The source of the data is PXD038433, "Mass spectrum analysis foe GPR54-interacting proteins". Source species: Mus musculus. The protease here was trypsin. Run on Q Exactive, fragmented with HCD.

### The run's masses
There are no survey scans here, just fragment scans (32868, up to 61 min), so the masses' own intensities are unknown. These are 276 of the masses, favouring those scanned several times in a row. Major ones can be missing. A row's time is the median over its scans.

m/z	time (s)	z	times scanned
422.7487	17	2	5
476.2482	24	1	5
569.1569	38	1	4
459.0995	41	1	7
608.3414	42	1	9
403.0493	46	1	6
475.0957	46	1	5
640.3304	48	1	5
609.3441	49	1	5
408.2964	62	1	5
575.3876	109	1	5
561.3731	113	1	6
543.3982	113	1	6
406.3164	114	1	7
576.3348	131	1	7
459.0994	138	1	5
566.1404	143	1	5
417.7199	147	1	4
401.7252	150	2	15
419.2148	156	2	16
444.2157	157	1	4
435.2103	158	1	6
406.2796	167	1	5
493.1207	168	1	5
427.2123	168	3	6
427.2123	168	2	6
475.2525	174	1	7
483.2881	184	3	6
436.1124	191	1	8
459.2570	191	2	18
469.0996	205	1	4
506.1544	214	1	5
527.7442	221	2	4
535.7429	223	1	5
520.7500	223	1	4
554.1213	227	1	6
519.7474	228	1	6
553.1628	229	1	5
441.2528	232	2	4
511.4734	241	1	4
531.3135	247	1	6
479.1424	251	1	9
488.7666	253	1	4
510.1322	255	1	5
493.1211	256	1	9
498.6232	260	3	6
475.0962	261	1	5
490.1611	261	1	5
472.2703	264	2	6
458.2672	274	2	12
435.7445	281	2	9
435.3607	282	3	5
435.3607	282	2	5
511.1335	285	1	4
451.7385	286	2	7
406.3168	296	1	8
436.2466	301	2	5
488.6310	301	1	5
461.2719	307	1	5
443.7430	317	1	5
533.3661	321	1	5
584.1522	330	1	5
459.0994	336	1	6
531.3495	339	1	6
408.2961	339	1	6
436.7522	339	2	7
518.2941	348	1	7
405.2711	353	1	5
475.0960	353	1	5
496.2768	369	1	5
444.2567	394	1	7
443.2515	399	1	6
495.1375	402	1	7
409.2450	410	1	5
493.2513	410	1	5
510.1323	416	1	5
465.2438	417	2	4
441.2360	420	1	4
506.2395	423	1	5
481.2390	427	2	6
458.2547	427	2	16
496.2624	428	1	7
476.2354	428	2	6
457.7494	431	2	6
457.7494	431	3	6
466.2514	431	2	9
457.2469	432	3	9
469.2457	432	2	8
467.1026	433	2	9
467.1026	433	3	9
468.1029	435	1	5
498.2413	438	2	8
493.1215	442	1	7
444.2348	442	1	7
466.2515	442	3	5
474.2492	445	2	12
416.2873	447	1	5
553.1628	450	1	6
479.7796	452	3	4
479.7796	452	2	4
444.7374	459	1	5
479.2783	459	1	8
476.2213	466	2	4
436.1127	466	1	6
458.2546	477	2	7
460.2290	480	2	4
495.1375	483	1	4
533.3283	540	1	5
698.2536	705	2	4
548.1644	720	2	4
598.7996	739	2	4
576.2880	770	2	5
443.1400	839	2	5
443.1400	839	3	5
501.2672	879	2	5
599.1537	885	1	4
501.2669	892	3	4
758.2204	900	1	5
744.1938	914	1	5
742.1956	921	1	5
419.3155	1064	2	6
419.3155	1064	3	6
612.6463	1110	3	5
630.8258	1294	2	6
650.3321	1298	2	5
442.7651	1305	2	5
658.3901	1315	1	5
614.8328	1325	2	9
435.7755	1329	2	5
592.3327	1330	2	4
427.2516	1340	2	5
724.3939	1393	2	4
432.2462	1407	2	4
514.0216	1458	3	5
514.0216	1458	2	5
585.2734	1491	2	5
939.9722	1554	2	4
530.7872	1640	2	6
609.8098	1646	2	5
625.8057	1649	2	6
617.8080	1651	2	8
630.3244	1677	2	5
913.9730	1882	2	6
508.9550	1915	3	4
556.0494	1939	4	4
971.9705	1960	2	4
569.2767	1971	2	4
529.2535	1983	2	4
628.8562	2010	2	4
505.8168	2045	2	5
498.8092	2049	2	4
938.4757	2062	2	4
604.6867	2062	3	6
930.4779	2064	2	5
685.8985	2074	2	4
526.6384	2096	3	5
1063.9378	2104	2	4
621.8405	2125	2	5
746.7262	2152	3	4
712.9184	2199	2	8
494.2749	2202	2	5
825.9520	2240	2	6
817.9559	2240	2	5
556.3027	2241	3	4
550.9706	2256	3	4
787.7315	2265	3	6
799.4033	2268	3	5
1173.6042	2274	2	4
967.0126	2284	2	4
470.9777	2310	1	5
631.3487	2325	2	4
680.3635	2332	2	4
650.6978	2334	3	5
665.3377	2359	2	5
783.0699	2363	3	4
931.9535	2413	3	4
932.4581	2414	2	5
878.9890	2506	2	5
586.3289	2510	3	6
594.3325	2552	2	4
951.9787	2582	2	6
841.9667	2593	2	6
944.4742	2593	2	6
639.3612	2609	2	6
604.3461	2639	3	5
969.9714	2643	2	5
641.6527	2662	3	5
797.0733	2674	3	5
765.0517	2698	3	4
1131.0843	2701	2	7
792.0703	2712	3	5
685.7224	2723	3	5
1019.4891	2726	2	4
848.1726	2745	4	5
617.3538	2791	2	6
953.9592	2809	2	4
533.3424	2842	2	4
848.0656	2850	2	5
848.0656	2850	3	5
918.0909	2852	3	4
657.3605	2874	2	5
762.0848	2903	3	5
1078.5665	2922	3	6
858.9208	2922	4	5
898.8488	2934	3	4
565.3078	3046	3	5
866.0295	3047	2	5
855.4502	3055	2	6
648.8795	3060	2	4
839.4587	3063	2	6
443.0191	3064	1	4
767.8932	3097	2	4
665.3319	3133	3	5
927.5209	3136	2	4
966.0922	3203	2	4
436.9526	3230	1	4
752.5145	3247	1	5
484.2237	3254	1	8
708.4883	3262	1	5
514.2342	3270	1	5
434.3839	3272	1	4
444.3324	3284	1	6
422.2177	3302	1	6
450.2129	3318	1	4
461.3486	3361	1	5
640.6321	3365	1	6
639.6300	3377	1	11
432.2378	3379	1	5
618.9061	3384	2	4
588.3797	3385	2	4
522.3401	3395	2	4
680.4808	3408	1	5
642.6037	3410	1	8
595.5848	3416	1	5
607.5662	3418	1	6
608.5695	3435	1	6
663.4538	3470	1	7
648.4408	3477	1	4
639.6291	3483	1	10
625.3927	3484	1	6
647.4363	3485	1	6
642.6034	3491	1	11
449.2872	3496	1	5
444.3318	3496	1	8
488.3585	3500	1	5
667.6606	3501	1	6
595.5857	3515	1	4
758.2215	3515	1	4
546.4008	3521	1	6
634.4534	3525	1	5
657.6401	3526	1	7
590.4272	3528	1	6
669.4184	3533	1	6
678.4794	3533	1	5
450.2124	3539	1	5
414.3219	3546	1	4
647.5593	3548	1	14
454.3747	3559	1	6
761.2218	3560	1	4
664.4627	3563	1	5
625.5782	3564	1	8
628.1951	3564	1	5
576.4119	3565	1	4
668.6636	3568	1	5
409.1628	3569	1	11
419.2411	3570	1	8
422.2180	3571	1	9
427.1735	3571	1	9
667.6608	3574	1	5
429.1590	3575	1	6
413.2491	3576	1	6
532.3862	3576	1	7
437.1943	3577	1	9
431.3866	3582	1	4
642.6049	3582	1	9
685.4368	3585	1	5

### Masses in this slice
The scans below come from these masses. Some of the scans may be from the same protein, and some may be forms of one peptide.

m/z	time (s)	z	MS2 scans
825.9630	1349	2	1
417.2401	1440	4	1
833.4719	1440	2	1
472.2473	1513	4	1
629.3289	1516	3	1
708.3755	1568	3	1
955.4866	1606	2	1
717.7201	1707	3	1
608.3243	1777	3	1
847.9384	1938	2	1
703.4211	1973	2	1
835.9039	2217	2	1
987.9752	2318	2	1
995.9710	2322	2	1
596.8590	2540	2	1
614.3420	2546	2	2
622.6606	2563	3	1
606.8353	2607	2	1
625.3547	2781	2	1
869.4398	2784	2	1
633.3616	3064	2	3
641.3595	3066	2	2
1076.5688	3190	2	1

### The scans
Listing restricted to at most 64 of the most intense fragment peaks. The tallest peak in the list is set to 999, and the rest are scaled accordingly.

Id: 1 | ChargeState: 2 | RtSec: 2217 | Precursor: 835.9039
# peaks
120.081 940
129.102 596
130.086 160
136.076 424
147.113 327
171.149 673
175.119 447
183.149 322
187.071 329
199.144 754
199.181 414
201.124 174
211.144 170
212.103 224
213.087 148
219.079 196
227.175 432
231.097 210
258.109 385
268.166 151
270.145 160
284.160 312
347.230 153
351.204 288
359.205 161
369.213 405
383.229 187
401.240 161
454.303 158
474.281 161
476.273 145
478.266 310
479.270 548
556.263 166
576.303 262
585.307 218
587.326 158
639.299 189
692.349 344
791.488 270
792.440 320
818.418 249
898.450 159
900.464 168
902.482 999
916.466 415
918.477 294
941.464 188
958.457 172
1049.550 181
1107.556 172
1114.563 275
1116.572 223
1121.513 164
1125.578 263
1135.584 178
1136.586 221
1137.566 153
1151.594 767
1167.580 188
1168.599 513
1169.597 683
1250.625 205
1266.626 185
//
Peak labels: nothing assigned
Peptide: unknown

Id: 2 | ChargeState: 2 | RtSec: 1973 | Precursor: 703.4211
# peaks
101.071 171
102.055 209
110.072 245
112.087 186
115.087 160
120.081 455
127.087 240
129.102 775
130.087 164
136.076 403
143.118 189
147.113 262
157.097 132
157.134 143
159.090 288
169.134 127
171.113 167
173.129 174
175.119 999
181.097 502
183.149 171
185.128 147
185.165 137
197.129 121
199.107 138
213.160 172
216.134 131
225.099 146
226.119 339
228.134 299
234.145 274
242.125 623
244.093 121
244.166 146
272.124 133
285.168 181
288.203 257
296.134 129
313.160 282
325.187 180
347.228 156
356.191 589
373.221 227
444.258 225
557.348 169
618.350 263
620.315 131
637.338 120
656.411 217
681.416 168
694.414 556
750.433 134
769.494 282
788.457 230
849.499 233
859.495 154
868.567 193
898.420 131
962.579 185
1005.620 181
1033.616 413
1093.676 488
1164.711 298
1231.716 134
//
Peak labels: 175.119 y1 +R | 373.221 y3 +PT | 444.258 y4 +A | 557.348 y5 +L | 656.411 y6 +V | 769.494 y7 +L | 868.567 y8 +V | 1093.676 y10 +PQ | 1164.711 y11 +A | 242.125 b2 +[Formyl]-GR | 313.160 b3 +A | 637.338 b6 +PQV | 750.433 b7 +L | 849.499 b8 +V | 962.579 b9 +L | 1033.616 b10 +A | 1231.716 b12 +PT | 356.191 y3-NH3 | 225.099 b2-NH3 | 296.134 b3-NH3 | 620.315 b6-NH3 | 285.168 a3 | 1005.620 a10 | 694.414 p-H2O²⁺ | 157.134 int. LA-CO | 171.113 int. PT-CO | 181.097 int. PT-H2O | 185.128 int. LA | 185.165 int. VL-CO | 199.107 int. PT | 213.160 int. VL | 226.119 int. PQ | 228.134 int. QV | 325.187 int. PQV | 101.071 immonium Q | 112.087 immonium R-NH3
Peptide: [Formyl]-GRAPQVLVLAPTR (strong, 85%)
Protein: Nucleolar RNA helicase 2 (Ddx21, Q9JIK5)

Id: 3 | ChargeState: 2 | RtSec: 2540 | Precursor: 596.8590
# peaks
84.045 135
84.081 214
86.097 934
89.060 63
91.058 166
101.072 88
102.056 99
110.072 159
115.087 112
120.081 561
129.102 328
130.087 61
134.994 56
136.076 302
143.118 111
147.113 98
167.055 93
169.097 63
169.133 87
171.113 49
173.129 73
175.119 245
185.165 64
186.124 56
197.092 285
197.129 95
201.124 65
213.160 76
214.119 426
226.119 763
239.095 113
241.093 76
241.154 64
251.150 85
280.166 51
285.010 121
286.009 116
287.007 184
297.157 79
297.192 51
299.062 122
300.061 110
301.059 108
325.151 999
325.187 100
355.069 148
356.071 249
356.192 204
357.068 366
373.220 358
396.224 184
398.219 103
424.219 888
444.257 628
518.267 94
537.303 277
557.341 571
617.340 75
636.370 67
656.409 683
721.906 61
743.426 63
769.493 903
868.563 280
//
Compared with scan 2, the neutral mass is about 213.12 Da lighter. Recurring here: scan 2's y1, y3, y4, y5, y6, y7 and y8. Moved by the same mass: scan 2's b6 to 424.219 (b4 here), b7 to 537.303 (b5 here), b8 to 636.370 (b6 here).
Peak labels: 175.119 y1 +R | 373.220 y3 +PT | 444.257 y4 +A | 557.341 y5 +L | 656.409 y6 +V | 769.493 y7 +L | 868.563 y8 +V | 197.092 b2 +[Formyl]-AP | 325.151 b3 +Q | 424.219 b4 +V | 537.303 b5 +L | 636.370 b6 +V | 356.192 y3-NH3 | 169.097 a2 | 297.157 a3 | 396.224 a4 | 185.165 int. VL-CO | 213.160 int. VL | 226.119 int. PQ | 325.187 int. PQV | 84.045 immonium Q-NH3 | 86.097 immonium L/I | 101.072 immonium Q
Peptide: [Formyl]-APQVLVLAPTR (strong, 90%)
Protein: Nucleolar RNA helicase 2 (Ddx21, Q9JIK5)

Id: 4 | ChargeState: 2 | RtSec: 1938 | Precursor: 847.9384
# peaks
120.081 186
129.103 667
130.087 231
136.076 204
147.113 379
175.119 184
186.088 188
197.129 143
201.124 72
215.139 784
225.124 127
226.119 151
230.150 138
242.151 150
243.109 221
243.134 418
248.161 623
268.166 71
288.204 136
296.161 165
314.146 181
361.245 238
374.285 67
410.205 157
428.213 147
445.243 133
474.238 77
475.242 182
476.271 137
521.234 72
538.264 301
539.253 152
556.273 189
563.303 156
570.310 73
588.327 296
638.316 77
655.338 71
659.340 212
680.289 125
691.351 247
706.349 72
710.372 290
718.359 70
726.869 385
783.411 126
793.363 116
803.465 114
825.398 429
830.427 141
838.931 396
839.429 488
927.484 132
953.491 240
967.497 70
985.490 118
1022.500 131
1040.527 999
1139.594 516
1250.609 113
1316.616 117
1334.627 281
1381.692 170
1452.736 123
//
Peak labels: 147.113 y1 +K | 248.161 y2 +T | 361.245 y3 +I | 476.271 y4 +D | 563.303 y5 +S | 710.372 y6 +F | 825.398 y7 +D | 953.491 y8 +K | 1040.527 y9 +S | 1139.594 y10 +V | 1381.692 y12 +NQ | 691.351 y12²⁺ | 1452.736 y13 +A | 726.869 y13²⁺ | 783.411 y14²⁺ +L | 243.134 b2 +EL | 428.213 b4 +AN | 556.273 b5 +Q | 655.338 b6 +V | 985.490 b9 +SKD | 1334.627 b12 +FSD | 129.103 y1-H2O | 130.087 y1-NH3 | 230.150 y2-H2O | 718.359 y13-NH3²⁺ | 225.124 b2-H2O | 296.161 b3-H2O | 410.205 b4-H2O | 538.264 b5-H2O | 638.316 b6-NH3 | 1316.616 b12-H2O | 215.139 a2 | 838.931 p-H2O²⁺ | 186.088 int. AN | 243.109 int. NQ | 314.146 int. ANQ | 120.081 immonium F | 839.429 p-H2O²⁺ 13C
Peptide: ELANQVSKDFSDITK (very strong, 99%)
Protein: Nucleolar RNA helicase 2 (Ddx21, Q9JIK5)

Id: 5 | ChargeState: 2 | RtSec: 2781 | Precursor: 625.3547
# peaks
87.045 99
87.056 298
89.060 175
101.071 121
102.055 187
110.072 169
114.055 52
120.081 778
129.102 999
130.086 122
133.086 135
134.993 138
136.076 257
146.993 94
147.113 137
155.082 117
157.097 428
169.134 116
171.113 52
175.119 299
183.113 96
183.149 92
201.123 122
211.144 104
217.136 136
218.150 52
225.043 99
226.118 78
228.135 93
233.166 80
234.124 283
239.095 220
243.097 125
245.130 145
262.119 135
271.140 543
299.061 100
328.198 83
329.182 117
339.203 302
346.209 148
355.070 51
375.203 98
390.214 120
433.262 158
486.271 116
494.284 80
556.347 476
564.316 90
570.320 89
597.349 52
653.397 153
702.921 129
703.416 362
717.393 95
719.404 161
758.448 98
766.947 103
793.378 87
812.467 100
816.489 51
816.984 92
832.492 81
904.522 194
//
Peak labels: nothing assigned
Peptide: no peptide assigned

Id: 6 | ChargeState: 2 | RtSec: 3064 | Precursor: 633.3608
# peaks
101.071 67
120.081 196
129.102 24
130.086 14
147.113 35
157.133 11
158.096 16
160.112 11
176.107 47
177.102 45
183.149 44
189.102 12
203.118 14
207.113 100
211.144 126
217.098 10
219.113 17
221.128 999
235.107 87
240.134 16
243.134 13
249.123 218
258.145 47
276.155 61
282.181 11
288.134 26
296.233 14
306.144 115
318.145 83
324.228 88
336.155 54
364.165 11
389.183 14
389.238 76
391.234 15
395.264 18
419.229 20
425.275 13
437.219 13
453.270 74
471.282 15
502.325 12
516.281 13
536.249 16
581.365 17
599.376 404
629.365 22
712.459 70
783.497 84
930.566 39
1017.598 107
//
Peak labels: 147.113 y1 +K | 276.155 y2 +E | 389.238 y3 +I | 502.325 y4 +L | 599.376 y5 +P | 712.459 y6 +I | 783.497 y7 +A | 930.566 y8 +F | 1017.598 y9 +S | 249.123 b2 +TF | 336.155 b3 +S | 129.102 y1-H2O | 130.086 y1-NH3 | 258.145 y2-H2O | 581.365 y5-H2O | 318.145 b3-H2O | 536.249 b5-H2O | 221.128 a2 | 183.149 int. IP-CO | 207.113 int. FS-CO | 211.144 int. IP | 217.098 int. FS-H2O | 219.113 int. FA | 235.107 int. FS | 243.134 int. IE | 282.181 int. AIP | 288.134 int. SFA-H2O | 306.144 int. SFA | 324.228 int. IPL | 395.264 int. AIPL | 419.229 int. SFAI | 453.270 int. PLIE | 120.081 immonium F
Peptide: TFSFAIPLIEK (very strong, 99%)
Protein: Nucleolar RNA helicase 2 (Ddx21, Q9JIK5)

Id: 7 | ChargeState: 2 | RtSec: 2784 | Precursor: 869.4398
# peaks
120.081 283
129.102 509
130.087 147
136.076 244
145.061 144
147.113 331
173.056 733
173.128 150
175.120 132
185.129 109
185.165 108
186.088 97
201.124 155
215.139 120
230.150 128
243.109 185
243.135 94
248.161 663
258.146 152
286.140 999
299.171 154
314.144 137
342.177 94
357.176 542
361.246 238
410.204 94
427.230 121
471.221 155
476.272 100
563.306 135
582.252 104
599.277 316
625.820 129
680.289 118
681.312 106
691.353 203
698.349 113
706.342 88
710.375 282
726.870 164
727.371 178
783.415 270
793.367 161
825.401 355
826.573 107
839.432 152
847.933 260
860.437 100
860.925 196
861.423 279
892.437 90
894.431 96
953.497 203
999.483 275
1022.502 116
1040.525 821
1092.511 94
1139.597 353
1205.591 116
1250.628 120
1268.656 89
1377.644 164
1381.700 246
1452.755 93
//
Against scan 4, this peptide measures about 43.00 Da heavier. Recurring here: that scan's y7, y8, y9, y10, y12, y12²⁺, y13²⁺ and y14²⁺. Shifted by that mass: scan 4's b2 to 286.140, b4 to 471.221, b5 to 599.277, b6 to 698.349, b12 to 1377.644.
Peak labels: 147.113 y1 +K | 248.161 y2 +T | 361.246 y3 +I | 476.272 y4 +D | 563.306 y5 +S | 710.375 y6 +F | 825.401 y7 +D | 953.497 y8 +K | 1040.525 y9 +S | 1139.597 y10 +V | 1381.700 y12 +NQ | 691.353 y12²⁺ | 726.870 y13²⁺ +A | 783.415 y14²⁺ +L | 173.056 b1 +[Carbamyl]-E | 286.140 b2 +L | 357.176 b3 +A | 471.221 b4 +N | 599.277 b5 +Q | 698.349 b6 +V | 1377.644 b12 | 129.102 y1-H2O | 130.087 y1-NH3 | 230.150 y2-H2O | 1250.628 y11-NH3 | 625.820 y11-NH3²⁺ | 582.252 b5-NH3 | 145.061 a1 | 258.146 a2 | 860.437 p-H2O²⁺ | 860.925 p-NH3²⁺ | 185.129 int. LA | 186.088 int. AN | 215.139 int. IT | 243.109 int. NQ | 299.171 int. LAN | 314.144 int. ANQ | 342.177 int. NQV | 427.230 int. LANQ | 120.081 immonium F | 727.371 y13²⁺ 13C | 861.423 p-NH3²⁺ 13C
Peptide: [Carbamyl]-ELANQVSKDFSDITK (strong, 90%)
Protein: Nucleolar RNA helicase 2 (Ddx21, Q9JIK5)

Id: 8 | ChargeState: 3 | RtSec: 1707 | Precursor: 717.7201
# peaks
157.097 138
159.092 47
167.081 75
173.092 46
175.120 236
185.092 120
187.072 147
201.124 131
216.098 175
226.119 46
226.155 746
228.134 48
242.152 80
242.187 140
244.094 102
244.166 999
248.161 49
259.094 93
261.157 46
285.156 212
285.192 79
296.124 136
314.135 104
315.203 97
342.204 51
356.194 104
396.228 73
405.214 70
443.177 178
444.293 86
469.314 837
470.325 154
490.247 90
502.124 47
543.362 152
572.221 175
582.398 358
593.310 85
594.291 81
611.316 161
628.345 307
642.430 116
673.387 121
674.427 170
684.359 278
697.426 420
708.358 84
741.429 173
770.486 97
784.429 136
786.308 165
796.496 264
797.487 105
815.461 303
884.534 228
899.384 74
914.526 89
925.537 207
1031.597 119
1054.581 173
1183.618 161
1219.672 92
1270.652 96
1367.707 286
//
Peak labels: 244.166 y2 +PK | 469.314 y4 +PK | 582.398 y5 +I | 697.426 y6 +D | 796.496 y7 +V | 925.537 y8 +E | 1054.581 y9 +E | 1183.618 y10 +E | 1270.652 y11 +S | 1367.707 y12 +P | 684.359 y12²⁺ | 157.097 b1 +[Carbamyl]-L | 285.192 b2 +K | 784.429 b7 | 226.155 y2-H2O | 167.081 int. PS-H2O | 185.092 int. PS | 201.124 int. LS | 216.098 int. SQ | 226.119 int. QP | 259.094 int. EE | 285.156 int. NGL | 296.124 int. PSE-H2O | 314.135 int. PSE | 443.177 int. PSEE | 572.221 int. PSEEE
Peptide: [Carbamyl]-LKNGLSQPSEEEVDIPKPK (strong, 85%)
Protein: Nucleolar RNA helicase 2 (Ddx21, Q9JIK5)

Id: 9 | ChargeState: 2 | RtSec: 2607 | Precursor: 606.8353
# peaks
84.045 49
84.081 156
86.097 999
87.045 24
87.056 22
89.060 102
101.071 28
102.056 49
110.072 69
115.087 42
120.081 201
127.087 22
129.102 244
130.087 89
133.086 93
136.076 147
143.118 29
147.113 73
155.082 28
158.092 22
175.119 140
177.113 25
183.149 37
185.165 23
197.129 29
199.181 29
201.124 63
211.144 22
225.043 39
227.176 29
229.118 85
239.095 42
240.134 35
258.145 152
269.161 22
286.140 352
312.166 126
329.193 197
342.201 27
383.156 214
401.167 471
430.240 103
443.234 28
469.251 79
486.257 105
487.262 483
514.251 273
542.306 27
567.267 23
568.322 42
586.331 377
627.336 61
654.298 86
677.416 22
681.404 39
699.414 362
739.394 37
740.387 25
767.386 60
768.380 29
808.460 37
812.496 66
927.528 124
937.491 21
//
Peak labels: 175.119 y1 +R | 329.193 y3 +PG | 430.240 y4 +T | 487.262 y5 +G | 586.331 y6 +V | 699.414 y7 +L | 812.496 y8 +I | 927.528 y9 +D | 286.140 b3 +[Formyl]-SGI | 401.167 b4 +D | 514.251 b5 +I | 627.336 b6 +L | 158.092 y1-NH3 | 312.166 y3-NH3 | 469.251 y5-H2O | 568.322 y6-H2O | 681.404 y7-H2O | 383.156 b4-H2O | 258.145 a3 | 486.257 a5 | 127.087 int. PG-CO | 155.082 int. PG | 199.181 int. IL-CO | 201.124 int. ID-CO | 227.176 int. IL | 229.118 int. ID | 342.201 int. IDI | 86.097 immonium L/I
Peptide: [Formyl]-SGIDILVGTPGR (moderate, 80%)
Protein: Nucleolar RNA helicase 2 (Ddx21, Q9JIK5), if the peptide is right

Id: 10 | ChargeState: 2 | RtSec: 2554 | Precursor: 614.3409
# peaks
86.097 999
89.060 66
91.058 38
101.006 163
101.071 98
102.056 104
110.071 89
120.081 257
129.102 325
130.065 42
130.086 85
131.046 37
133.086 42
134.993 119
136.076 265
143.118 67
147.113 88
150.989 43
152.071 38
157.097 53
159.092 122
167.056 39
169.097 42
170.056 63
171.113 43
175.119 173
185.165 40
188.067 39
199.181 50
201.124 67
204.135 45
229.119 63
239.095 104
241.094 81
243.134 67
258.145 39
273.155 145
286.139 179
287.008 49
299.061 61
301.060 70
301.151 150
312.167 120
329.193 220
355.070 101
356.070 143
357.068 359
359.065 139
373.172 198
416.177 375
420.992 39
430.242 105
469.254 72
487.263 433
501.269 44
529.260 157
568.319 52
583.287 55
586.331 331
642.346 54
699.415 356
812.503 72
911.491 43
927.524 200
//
Peak labels: 175.119 y1 +R | 329.193 y3 +PG | 430.242 y4 +T | 487.263 y5 +G | 586.331 y6 +V | 699.415 y7 +L | 812.503 y8 +I | 927.524 y9 +D | 131.046 b1 +[Carbamyl]-S | 188.067 b2 +G | 301.151 b3 +I | 416.177 b4 +D | 529.260 b5 +I | 642.346 b6 +L | 312.167 y3-NH3 | 469.254 y5-H2O | 568.319 y6-H2O | 170.056 b2-H2O | 273.155 a3 | 501.269 a5 | 129.102 int. VG-CO | 143.118 int. GI-CO | 157.097 int. VG | 171.113 int. GI | 201.124 int. ID-CO | 229.119 int. ID | 258.145 int. VGT | 286.139 int. GID | 86.097 immonium L/I
Peptide: [Carbamyl]-SGIDILVGTPGR (strong, 90%)
Protein: Nucleolar RNA helicase 2 (Ddx21, Q9JIK5)

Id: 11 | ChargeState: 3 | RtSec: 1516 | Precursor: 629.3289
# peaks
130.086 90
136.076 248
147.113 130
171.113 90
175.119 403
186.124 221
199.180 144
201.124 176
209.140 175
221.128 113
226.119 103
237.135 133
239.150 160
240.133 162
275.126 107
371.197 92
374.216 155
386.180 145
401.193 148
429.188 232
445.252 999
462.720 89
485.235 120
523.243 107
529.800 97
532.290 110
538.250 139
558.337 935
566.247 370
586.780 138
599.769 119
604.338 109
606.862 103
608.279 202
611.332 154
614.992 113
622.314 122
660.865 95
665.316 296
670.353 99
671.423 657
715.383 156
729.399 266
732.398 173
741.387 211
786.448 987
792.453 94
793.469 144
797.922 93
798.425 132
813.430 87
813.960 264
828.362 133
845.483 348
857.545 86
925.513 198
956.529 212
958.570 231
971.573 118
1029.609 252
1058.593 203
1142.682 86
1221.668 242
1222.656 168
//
Peak labels: 175.119 y1 +R | 374.216 y3 +QA | 445.252 y4 +A | 558.337 y5 +I | 671.423 y6 +L | 786.448 y7 +D | 971.573 y9 +GK | 1058.593 y10 +S | 529.800 y10²⁺ | 1221.668 y11 +Y | 611.332 y11²⁺ | 660.865 y12²⁺ +V | 729.399 y13²⁺ +H | 797.922 y14²⁺ +H | 532.290 y14³⁺ | 429.188 b3 +[Carbamyl]-TFH | 566.247 b4 +H | 665.316 b5 +V | 608.279 b10²⁺ | 599.769 b10-NH3²⁺ | 401.193 a3 | 538.250 a4 | 186.124 int. GK | 209.140 int. HV-CO | 237.135 int. HV | 275.126 int. HH | 136.076 immonium Y | 798.425 y14²⁺ 13C
Peptide: [Carbamyl]-TFHHVYSGKDLIAQAR (strong, 90%)
Protein: Nucleolar RNA helicase 2 (Ddx21, Q9JIK5)

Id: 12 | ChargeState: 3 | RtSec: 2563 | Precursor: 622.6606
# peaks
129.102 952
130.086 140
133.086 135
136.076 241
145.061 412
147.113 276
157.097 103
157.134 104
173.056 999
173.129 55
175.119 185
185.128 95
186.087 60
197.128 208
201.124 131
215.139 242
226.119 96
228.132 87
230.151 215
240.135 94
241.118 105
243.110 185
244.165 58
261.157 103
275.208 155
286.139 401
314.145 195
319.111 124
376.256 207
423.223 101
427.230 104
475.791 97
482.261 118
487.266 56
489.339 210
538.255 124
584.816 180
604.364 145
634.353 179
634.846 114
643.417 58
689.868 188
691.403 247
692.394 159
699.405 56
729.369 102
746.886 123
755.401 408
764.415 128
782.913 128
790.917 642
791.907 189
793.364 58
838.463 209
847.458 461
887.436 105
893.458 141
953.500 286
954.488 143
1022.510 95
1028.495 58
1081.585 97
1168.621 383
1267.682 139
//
Compared with scan 7, this peptide measures about 128.09 Da heavier. Recurring here: that scan's b1, b2 and y1. Shifted by that mass: that scan's y2 to 376.256 (y3 here), y3 to 489.339 (y4 here), y4 to 604.364 (y5 here), y5 to 691.403 (y6 here), y6 to 838.463 (y7 here).
Peak labels: 147.113 y1 +K | 275.208 y2 +K | 376.256 y3 +T | 489.339 y4 +I | 604.364 y5 +D | 691.403 y6 +S | 838.463 y7 +F | 953.500 y8 +D | 1081.585 y9 +K | 1168.621 y10 +S | 584.816 y10²⁺ | 1267.682 y11 +V | 634.353 y11²⁺ | 755.401 y13²⁺ +NQ | 790.917 y14²⁺ +A | 847.458 y15²⁺ +L | 173.056 b1 +[Carbamyl]-E | 286.139 b2 +L | 1028.495 b9 | 129.102 y1-H2O | 130.086 y1-NH3 | 689.868 y12-NH3²⁺ | 746.886 y13-NH3²⁺ | 145.061 a1 | 157.134 int. LA-CO | 185.128 int. LA | 186.087 int. AN | 197.128 int. IT-H2O | 215.139 int. IT | 228.132 int. QV | 230.151 int. TK | 243.110 int. NQ | 314.145 int. ANQ | 427.230 int. LANQ
Peptide: [Carbamyl]-ELANQVSKDFSDITKK (strong, 90%)
Protein: Nucleolar RNA helicase 2 (Ddx21, Q9JIK5)

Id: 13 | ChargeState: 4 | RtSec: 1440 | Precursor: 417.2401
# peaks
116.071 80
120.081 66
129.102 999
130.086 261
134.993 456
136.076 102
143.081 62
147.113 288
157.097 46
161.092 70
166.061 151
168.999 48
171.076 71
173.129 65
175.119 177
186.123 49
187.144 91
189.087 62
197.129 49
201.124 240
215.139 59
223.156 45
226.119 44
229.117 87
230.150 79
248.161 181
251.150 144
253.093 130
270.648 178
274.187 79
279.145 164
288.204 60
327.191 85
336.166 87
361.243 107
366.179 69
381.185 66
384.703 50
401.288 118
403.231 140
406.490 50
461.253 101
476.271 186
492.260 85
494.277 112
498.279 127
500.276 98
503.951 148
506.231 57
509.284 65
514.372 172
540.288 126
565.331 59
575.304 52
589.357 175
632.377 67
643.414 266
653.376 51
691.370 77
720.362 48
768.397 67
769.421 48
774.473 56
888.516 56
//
Peak labels: 147.113 y1 +K | 248.161 y2 +T | 361.243 y3 +L | 476.271 y4 +D | 589.357 y5 +L | 774.473 y7 +GK | 888.516 y8 +N | 565.331 y10²⁺ +LQ | 691.370 y12²⁺ +DH | 461.253 y12³⁺ | 503.951 y13³⁺ +K | 157.097 b1 +[Carbamyl]-I | 130.086 y1-NH3 | 230.150 y2-H2O | 116.071 y2-NH3²⁺ | 500.276 y9-NH3²⁺ | 129.102 a1 | 366.179 int. DHL | 381.185 int. KDH
Peptide: [Carbamyl]-IKDHLQNGKLDLTK (moderate, 75%); IK[Carbamyl]DHLQNGKLDLTK (very weak, 10%)
Protein: Nucleolar RNA helicase 2 (Ddx21, Q9JIK5)

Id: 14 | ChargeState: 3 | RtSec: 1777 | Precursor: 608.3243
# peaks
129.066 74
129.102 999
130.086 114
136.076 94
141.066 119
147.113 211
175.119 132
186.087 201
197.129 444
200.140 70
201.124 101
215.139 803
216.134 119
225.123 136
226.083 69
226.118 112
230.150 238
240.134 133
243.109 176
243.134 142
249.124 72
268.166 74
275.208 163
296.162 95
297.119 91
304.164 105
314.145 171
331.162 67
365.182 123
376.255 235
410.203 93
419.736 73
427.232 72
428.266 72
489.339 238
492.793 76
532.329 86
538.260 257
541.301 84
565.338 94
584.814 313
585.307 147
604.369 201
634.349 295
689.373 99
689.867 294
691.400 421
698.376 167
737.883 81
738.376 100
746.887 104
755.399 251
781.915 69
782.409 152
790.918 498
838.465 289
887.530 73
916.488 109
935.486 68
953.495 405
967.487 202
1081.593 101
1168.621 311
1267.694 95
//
Compared with scan 12, this peptide measures about 43.01 Da lighter. Shared peaks include scan 12's y8, y9, y10, y10²⁺, y11, y11²⁺, y13²⁺ and y14²⁺. Moved by the same mass: that scan's b2 to 243.134.
Peak labels: 147.113 y1 +K | 275.208 y2 +K | 376.255 y3 +T | 489.339 y4 +I | 604.369 y5 +D | 691.400 y6 +S | 838.465 y7 +F | 419.736 y7²⁺ | 953.495 y8 +D | 1081.593 y9 +K | 541.301 y9²⁺ | 1168.621 y10 +S | 584.814 y10²⁺ | 1267.694 y11 +V | 634.349 y11²⁺ | 698.376 y12²⁺ +Q | 755.399 y13²⁺ +N | 790.918 y14²⁺ +A | 243.134 b2 +EL | 129.102 y1-H2O | 130.086 y1-NH3 | 935.486 y8-H2O | 689.373 y12-H2O²⁺ | 689.867 y12-NH3²⁺ | 746.887 y13-NH3²⁺ | 781.915 y14-H2O²⁺ | 782.409 y14-NH3²⁺ | 225.123 b2-H2O | 296.162 b3-H2O | 410.203 b4-H2O | 538.260 b5-H2O | 967.487 b9-H2O | 215.139 a2 | 186.087 int. AN | 216.134 int. SK | 230.150 int. TK | 243.109 int. NQ | 314.145 int. ANQ | 331.162 int. SKD | 427.232 int. LANQ
Peptide: ELANQVSKDFSDITKK (very strong, 99%)
Protein: Nucleolar RNA helicase 2 (Ddx21, Q9JIK5)

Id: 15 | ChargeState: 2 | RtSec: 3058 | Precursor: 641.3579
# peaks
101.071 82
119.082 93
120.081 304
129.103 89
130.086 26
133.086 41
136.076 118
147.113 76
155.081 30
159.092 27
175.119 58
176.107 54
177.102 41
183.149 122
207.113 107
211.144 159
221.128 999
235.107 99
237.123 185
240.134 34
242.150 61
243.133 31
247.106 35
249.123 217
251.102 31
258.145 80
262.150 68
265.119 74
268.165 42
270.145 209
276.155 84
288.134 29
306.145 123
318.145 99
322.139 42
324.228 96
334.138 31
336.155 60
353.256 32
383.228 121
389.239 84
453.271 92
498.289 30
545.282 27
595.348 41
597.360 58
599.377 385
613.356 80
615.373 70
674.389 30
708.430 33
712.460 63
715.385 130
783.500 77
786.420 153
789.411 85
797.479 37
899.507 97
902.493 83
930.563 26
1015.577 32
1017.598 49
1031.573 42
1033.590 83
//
Peak labels: nothing assigned
Peptide: no confident match

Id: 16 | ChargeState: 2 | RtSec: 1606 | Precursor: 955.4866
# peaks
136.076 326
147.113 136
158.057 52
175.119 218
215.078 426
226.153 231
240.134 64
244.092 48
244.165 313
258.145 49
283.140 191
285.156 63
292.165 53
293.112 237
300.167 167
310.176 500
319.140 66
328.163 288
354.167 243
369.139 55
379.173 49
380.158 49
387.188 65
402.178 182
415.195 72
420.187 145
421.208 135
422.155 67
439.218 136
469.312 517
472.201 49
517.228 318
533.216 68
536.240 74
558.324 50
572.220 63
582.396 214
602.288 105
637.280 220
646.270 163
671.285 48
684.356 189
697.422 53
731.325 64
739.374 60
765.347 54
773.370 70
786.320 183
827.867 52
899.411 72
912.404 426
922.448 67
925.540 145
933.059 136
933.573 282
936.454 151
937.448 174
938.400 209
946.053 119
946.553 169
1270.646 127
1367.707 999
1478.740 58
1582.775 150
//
Compared with scan 8, the neutral mass is about 241.18 Da lighter. The peaks in common include that scan's y2, y4, y5, y6, y8, y11, y12 and y12²⁺.
Peak labels: 147.113 y1 +K | 244.165 y2 +P | 469.312 y4 +PK | 582.396 y5 +I | 697.422 y6 +D | 925.540 y8 +EV | 1270.646 y11 +SEE | 1367.707 y12 +P | 684.356 y12²⁺ | 1582.775 y14 +SQ | 158.057 b1 +[Carbamyl]-N | 215.078 b2 +G | 328.163 b3 +L | 415.195 b4 +S | 226.153 y2-H2O | 1478.740 y13-NH3 | 739.374 y13-H2O²⁺ | 300.167 a3 | 240.134 int. GLS-H2O | 258.145 int. GLS | 572.220 int. PSEEE | 671.285 int. PSEEEV
Peptide: [Carbamyl]-NGLSQPSEEEVDIPKPK (strong, 85%)
Protein: Nucleolar RNA helicase 2 (Ddx21, Q9JIK5)

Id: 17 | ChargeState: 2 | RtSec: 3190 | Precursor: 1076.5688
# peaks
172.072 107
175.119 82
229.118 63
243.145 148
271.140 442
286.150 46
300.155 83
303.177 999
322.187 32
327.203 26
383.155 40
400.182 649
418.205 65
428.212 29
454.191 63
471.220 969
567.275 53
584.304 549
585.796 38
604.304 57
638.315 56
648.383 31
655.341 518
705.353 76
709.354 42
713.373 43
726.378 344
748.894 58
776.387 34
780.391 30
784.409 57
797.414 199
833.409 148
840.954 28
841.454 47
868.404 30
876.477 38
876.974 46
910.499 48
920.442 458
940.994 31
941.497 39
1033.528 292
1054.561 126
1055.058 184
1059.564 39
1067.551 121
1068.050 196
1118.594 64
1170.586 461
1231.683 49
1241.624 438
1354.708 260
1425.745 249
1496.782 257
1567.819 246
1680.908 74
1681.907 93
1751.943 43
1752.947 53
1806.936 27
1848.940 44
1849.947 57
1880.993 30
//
Peak labels: 175.119 y1 +R | 303.177 y2 +Q | 418.205 y3 +D | 604.304 y5 +SV | 705.353 y6 +T | 776.387 y7 +A | 833.409 y8 +G | 920.442 y9 +S | 1033.528 y10 +I | 1170.586 y11 +H | 585.796 y11²⁺ | 1241.624 y12 +A | 1354.708 y13 +L | 1425.745 y14 +A | 713.373 y14²⁺ | 1496.782 y15 +A | 748.894 y15²⁺ | 1567.819 y16 +A | 784.409 y16²⁺ | 1680.908 y17 +L | 840.954 y17²⁺ | 1751.943 y18 +A | 876.477 y18²⁺ | 1880.993 y19 +E | 940.994 y19²⁺ | 286.150 y2-NH3 | 383.155 b4-H2O | 454.191 b5-H2O | 567.275 b6-H2O | 638.315 b7-H2O | 709.354 b8-H2O | 780.391 b9-H2O | 1067.551 p-H2O²⁺ | 1068.050 p-NH3²⁺ | 229.118 int. VE | 300.155 int. VEA | 322.187 int. LAH | 327.203 int. ALAA | 841.454 y17²⁺ 13C | 876.974 y18²⁺ 13C | 941.497 y19²⁺ 13C | 1681.907 y17 13C | 1752.947 y18 13C
Peptide: GDVEALAAALAHISGATSVDQR (strong, 90%)
Protein: a variant or close relative of Nucleolar RNA helicase 2 (Ddx21, Q9JIK5)

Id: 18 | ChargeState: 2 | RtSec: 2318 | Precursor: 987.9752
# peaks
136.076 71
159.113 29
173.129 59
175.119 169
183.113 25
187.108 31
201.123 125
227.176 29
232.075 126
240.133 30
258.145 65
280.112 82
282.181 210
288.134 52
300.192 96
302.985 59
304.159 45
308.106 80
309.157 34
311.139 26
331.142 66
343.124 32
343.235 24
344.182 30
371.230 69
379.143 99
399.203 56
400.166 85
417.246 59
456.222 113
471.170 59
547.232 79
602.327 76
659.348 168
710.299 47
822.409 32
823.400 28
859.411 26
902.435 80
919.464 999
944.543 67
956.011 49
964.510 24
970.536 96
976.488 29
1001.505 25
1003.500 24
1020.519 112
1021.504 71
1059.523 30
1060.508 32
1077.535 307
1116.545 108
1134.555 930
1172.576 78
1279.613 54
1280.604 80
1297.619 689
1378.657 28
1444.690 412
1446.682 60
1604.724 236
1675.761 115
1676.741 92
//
Peak labels: 175.119 y1 +R | 304.159 y2 +E | 417.246 y3 +I | 602.327 y5 +GQ | 659.348 y6 +G | 822.409 y7 +Y | 919.464 y8 +P | 1020.519 y9 +T | 1077.535 y10 +G | 1134.555 y11 +G | 1297.619 y12 +Y | 1444.690 y13 +F | 1604.724 y14 +C[Carbamidomethyl] | 1675.761 y15 +A | 201.123 b2 +LS | 300.192 b3 +V | 371.230 b4 +A | 902.435 y8-NH3 | 1059.523 y10-H2O | 1060.508 y10-NH3 | 1116.545 y11-H2O | 1279.613 y12-H2O | 1280.604 y12-NH3 | 183.113 b2-H2O | 282.181 b3-H2O | 173.129 a2 | 343.235 a4 | 159.113 int. SV-CO | 187.108 int. SV | 232.075 int. AC[Carbamidomethyl] | 240.133 int. SVA-H2O | 258.145 int. SVA | 280.112 int. C[Carbamidomethyl]F-CO | 308.106 int. C[Carbamidomethyl]F | 311.139 int. FY | 331.142 int. VAC[Carbamidomethyl] | 379.143 int. AC[Carbamidomethyl]F | 471.170 int. C[Carbamidomethyl]FY | 136.076 immonium Y
Peptide: LSVAC[Carbamidomethyl]FYGGTPYGGQIER (very strong, 99%)
Protein: Nucleolar RNA helicase 2 (Ddx21, Q9JIK5)

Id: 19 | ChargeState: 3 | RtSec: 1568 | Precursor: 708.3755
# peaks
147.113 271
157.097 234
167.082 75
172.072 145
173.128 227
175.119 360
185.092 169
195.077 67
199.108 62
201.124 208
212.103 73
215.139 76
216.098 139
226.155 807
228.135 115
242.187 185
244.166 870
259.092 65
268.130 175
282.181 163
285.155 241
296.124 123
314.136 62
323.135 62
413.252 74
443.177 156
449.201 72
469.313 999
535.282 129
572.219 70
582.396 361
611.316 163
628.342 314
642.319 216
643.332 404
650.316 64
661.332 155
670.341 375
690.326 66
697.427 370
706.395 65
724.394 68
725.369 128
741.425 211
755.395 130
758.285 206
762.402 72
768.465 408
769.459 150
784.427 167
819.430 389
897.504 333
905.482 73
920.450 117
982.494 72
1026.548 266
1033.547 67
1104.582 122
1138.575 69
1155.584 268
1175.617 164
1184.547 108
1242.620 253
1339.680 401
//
Peak labels: 147.113 y1 +K | 244.166 y2 +P | 469.313 y4 +PK | 582.396 y5 +I | 697.427 y6 +D | 768.465 y7 +A | 897.504 y8 +E | 1026.548 y9 +E | 1155.584 y10 +E | 1242.620 y11 +S | 1339.680 y12 +P | 670.341 y12²⁺ | 157.097 b1 +[Carbamyl]-L | 784.427 b7 | 226.155 y2-H2O | 661.332 y12-H2O²⁺ | 725.369 y13-H2O²⁺ | 167.082 int. PS-H2O | 172.072 int. NG | 173.128 int. LS-CO | 185.092 int. PS | 201.124 int. LS | 216.098 int. SQ | 259.092 int. EE | 285.155 int. NGL | 296.124 int. PSE-H2O | 314.136 int. PSE | 413.252 int. KNGL | 443.177 int. PSEE | 572.219 int. PSEEE
Peptide: [Carbamyl]-LKNGLSQPSEEEADIPKPK (weak, 50%)
Protein: Nucleolar RNA helicase 2 (Ddx21, Q9JIK5), if the peptide is right

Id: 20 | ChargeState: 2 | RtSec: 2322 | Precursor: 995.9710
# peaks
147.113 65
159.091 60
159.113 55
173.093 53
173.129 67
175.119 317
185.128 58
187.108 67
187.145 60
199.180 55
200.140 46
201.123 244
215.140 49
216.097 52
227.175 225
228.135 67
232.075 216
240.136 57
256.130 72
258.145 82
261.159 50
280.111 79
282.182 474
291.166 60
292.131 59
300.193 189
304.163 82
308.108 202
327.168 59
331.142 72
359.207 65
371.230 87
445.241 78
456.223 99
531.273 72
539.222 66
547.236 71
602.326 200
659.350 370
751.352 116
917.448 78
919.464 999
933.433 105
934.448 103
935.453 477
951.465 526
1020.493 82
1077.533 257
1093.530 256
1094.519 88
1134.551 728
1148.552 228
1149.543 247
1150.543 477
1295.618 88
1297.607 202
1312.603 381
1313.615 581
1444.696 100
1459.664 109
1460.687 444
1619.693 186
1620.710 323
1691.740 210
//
Relative to scan 18, the neutral mass is about 15.99 Da heavier. The peaks in common include that scan's b2, b3, b4, y1, y2, y5 and y6. Moved by the same mass: scan 18's y8 to 935.453, y10 to 1093.530, y11 to 1150.543, y12 to 1313.615, y13 to 1460.687.
Peak labels: 175.119 y1 +R | 304.163 y2 +E | 602.326 y5 +GQI | 659.350 y6 +G | 935.453 y8 +P[Oxidation]Y | 1093.530 y10 +GT | 1150.543 y11 +G | 1313.615 y12 +Y | 1460.687 y13 +F | 1620.710 y14 +C[Carbamidomethyl] | 1691.740 y15 +A | 201.123 b2 +LS | 300.193 b3 +V | 371.230 b4 +A | 917.448 y8-H2O | 1295.618 y12-H2O | 282.182 b3-H2O | 173.129 a2 | 159.113 int. SV-CO | 187.108 int. SV | 216.097 int. GGT | 232.075 int. AC[Carbamidomethyl] | 240.136 int. SVA-H2O | 258.145 int. SVA | 280.111 int. C[Carbamidomethyl]F-CO | 308.108 int. C[Carbamidomethyl]F | 331.142 int. VAC[Carbamidomethyl]
Peptide: LSVAC[Carbamidomethyl]FYGGTP[Oxidation]YGGQIER (moderate, 70%)
Protein: Nucleolar RNA helicase 2 (Ddx21, Q9JIK5), if the peptide is right

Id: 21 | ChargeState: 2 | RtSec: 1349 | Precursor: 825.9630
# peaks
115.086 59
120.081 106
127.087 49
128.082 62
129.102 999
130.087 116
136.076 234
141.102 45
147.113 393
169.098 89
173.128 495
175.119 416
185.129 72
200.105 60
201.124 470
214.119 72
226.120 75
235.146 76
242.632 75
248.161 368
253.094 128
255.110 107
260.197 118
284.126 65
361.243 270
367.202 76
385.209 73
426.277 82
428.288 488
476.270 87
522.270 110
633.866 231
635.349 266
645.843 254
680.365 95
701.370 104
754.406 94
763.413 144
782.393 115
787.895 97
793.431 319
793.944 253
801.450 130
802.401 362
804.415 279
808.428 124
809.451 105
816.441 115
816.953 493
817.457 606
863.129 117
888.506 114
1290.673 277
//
Peak labels: 147.113 y1 +K | 248.161 y2 +T | 361.243 y3 +L | 476.270 y4 +D | 888.506 y8 | 633.866 y11²⁺ +HLQ | 385.209 b3 +[Formyl]-IKD | 522.270 b4 +H | 635.349 b5 +L | 763.413 b6 +Q | 1290.673 b11 | 645.843 b11²⁺ | 129.102 y1-H2O | 130.087 y1-NH3 | 367.202 b3-H2O | 816.953 p-H2O²⁺ | 817.457 p-NH3²⁺
Peptide: [Formyl]-IKDHLQNGKLDLTK (moderate, 70%); IK[Formyl]DHLQNGKLDLTK (very weak, 5%)
Protein: Nucleolar RNA helicase 2 (Ddx21, Q9JIK5), if the peptide is right

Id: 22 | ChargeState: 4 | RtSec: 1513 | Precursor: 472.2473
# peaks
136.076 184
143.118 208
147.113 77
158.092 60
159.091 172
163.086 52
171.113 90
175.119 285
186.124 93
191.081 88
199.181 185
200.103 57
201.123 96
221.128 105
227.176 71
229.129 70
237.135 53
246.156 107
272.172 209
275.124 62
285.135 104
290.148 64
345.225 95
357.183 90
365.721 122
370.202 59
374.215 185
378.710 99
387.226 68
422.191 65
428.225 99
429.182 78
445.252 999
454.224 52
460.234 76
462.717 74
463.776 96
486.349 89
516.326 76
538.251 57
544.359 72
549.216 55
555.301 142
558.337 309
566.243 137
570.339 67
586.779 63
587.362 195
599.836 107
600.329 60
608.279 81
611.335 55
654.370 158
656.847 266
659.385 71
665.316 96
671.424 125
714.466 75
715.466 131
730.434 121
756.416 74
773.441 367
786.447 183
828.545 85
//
The same neutral mass as scan 11, in a different charge state and at about the same time. Recurring here: that scan's b10²⁺, y1, y3, y4, y5, y6, y7 and y11²⁺.
Peak labels: 175.119 y1 +R | 246.156 y2 +A | 374.215 y3 +Q | 445.252 y4 +A | 558.337 y5 +I | 671.424 y6 +L | 786.447 y7 +D | 611.335 y11²⁺ | 566.243 b4 | 665.316 b5 +V | 608.279 b10²⁺ | 158.092 y1-NH3 | 229.129 y2-NH3 | 428.225 y4-NH3 | 538.251 a4 | 422.191 int. FHH | 136.076 immonium Y
Peptide: [Carbamyl]-TFHHVYSGKDLIAQAR (strong, 90%)
Protein: Nucleolar RNA helicase 2 (Ddx21, Q9JIK5)

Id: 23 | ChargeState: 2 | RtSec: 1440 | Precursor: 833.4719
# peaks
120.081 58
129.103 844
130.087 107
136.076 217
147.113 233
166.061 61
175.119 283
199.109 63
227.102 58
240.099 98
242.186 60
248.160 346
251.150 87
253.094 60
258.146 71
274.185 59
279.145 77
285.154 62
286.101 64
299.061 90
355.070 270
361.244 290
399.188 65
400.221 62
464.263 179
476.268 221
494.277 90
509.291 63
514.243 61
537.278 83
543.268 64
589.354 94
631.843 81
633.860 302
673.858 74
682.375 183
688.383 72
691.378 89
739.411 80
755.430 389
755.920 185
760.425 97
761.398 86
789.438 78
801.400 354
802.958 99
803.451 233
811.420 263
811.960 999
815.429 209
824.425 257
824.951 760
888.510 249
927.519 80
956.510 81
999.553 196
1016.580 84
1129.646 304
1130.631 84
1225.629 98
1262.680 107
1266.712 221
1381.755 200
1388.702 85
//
Peak labels: 147.113 y1 +K | 248.160 y2 +T | 361.244 y3 +L | 476.268 y4 +D | 589.354 y5 +L | 888.510 y8 +NGK | 1016.580 y9 +Q | 1129.646 y10 +L | 1266.712 y11 +H | 633.860 y11²⁺ | 1381.755 y12 +D | 691.378 y12²⁺ | 755.430 y13²⁺ +K | 400.221 b3 +[Carbamyl]-IKD | 537.278 b4 +H | 760.425 b13²⁺ | 130.087 y1-NH3 | 999.553 y9-NH3 | 682.375 y12-H2O²⁺ | 761.398 b6-NH3 | 129.103 a1 | 824.951 p-NH3²⁺ | 242.186 int. KL | 251.150 int. HL | 253.094 int. DH
Peptide: [Carbamyl]-IKDHLQNGKLDLTK (moderate, 80%)
Protein: Nucleolar RNA helicase 2 (Ddx21, Q9JIK5), if the peptide is right

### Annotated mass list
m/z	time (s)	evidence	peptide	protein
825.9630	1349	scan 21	[Formyl]-IKDHLQNGKLDLTK (uncertain)	Ddx21, if the peptide is right
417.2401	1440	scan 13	[Carbamyl]-IKDHLQNGKLDLTK (site uncertain)	Ddx21
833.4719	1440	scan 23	[Carbamyl]-IKDHLQNGKLDLTK (uncertain)	Ddx21, if the peptide is right
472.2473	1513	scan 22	[Carbamyl]-TFHHVYSGKDLIAQAR	Ddx21
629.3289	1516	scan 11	[Carbamyl]-TFHHVYSGKDLIAQAR	Ddx21
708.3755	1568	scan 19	[Carbamyl]-LKNGLSQPSEEEADIPKPK (uncertain)	Ddx21, if the peptide is right
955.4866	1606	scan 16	[Carbamyl]-NGLSQPSEEEVDIPKPK	Ddx21
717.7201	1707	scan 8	[Carbamyl]-LKNGLSQPSEEEVDIPKPK	Ddx21
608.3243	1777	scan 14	ELANQVSKDFSDITKK	Ddx21
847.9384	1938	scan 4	ELANQVSKDFSDITK	Ddx21
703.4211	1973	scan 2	[Formyl]-GRAPQVLVLAPTR	Ddx21
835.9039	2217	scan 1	unlabelled	-
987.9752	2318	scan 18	LSVAC[Carbamidomethyl]FYGGTPYGGQIER	Ddx21
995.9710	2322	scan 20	LSVAC[Carbamidomethyl]FYGGTP[Oxidation]YGGQIER (uncertain)	Ddx21, if the peptide is right
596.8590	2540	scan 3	[Formyl]-APQVLVLAPTR	Ddx21
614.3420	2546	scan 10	[Carbamyl]-SGIDILVGTPGR	Ddx21
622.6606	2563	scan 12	[Carbamyl]-ELANQVSKDFSDITKK	Ddx21
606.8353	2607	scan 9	[Formyl]-SGIDILVGTPGR (uncertain)	Ddx21, if the peptide is right
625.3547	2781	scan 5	unlabelled	-
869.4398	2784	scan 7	[Carbamyl]-ELANQVSKDFSDITK	Ddx21
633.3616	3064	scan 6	TFSFAIPLIEK	Ddx21
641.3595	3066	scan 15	unlabelled	-
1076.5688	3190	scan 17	GDVEALAAALAHISGATSVDQR	a variant or close relative of Ddx21

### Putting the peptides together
- Scans 2, 3, 4, 6, 7, 8, 10, 11, 12, 13, 14, 16, 17, 18 and 22: 12 peptides of Nucleolar RNA helicase 2 (Ddx21, Q9JIK5) or of its close relatives. Scans 9, 19, 20, 21 and 23 may belong here too.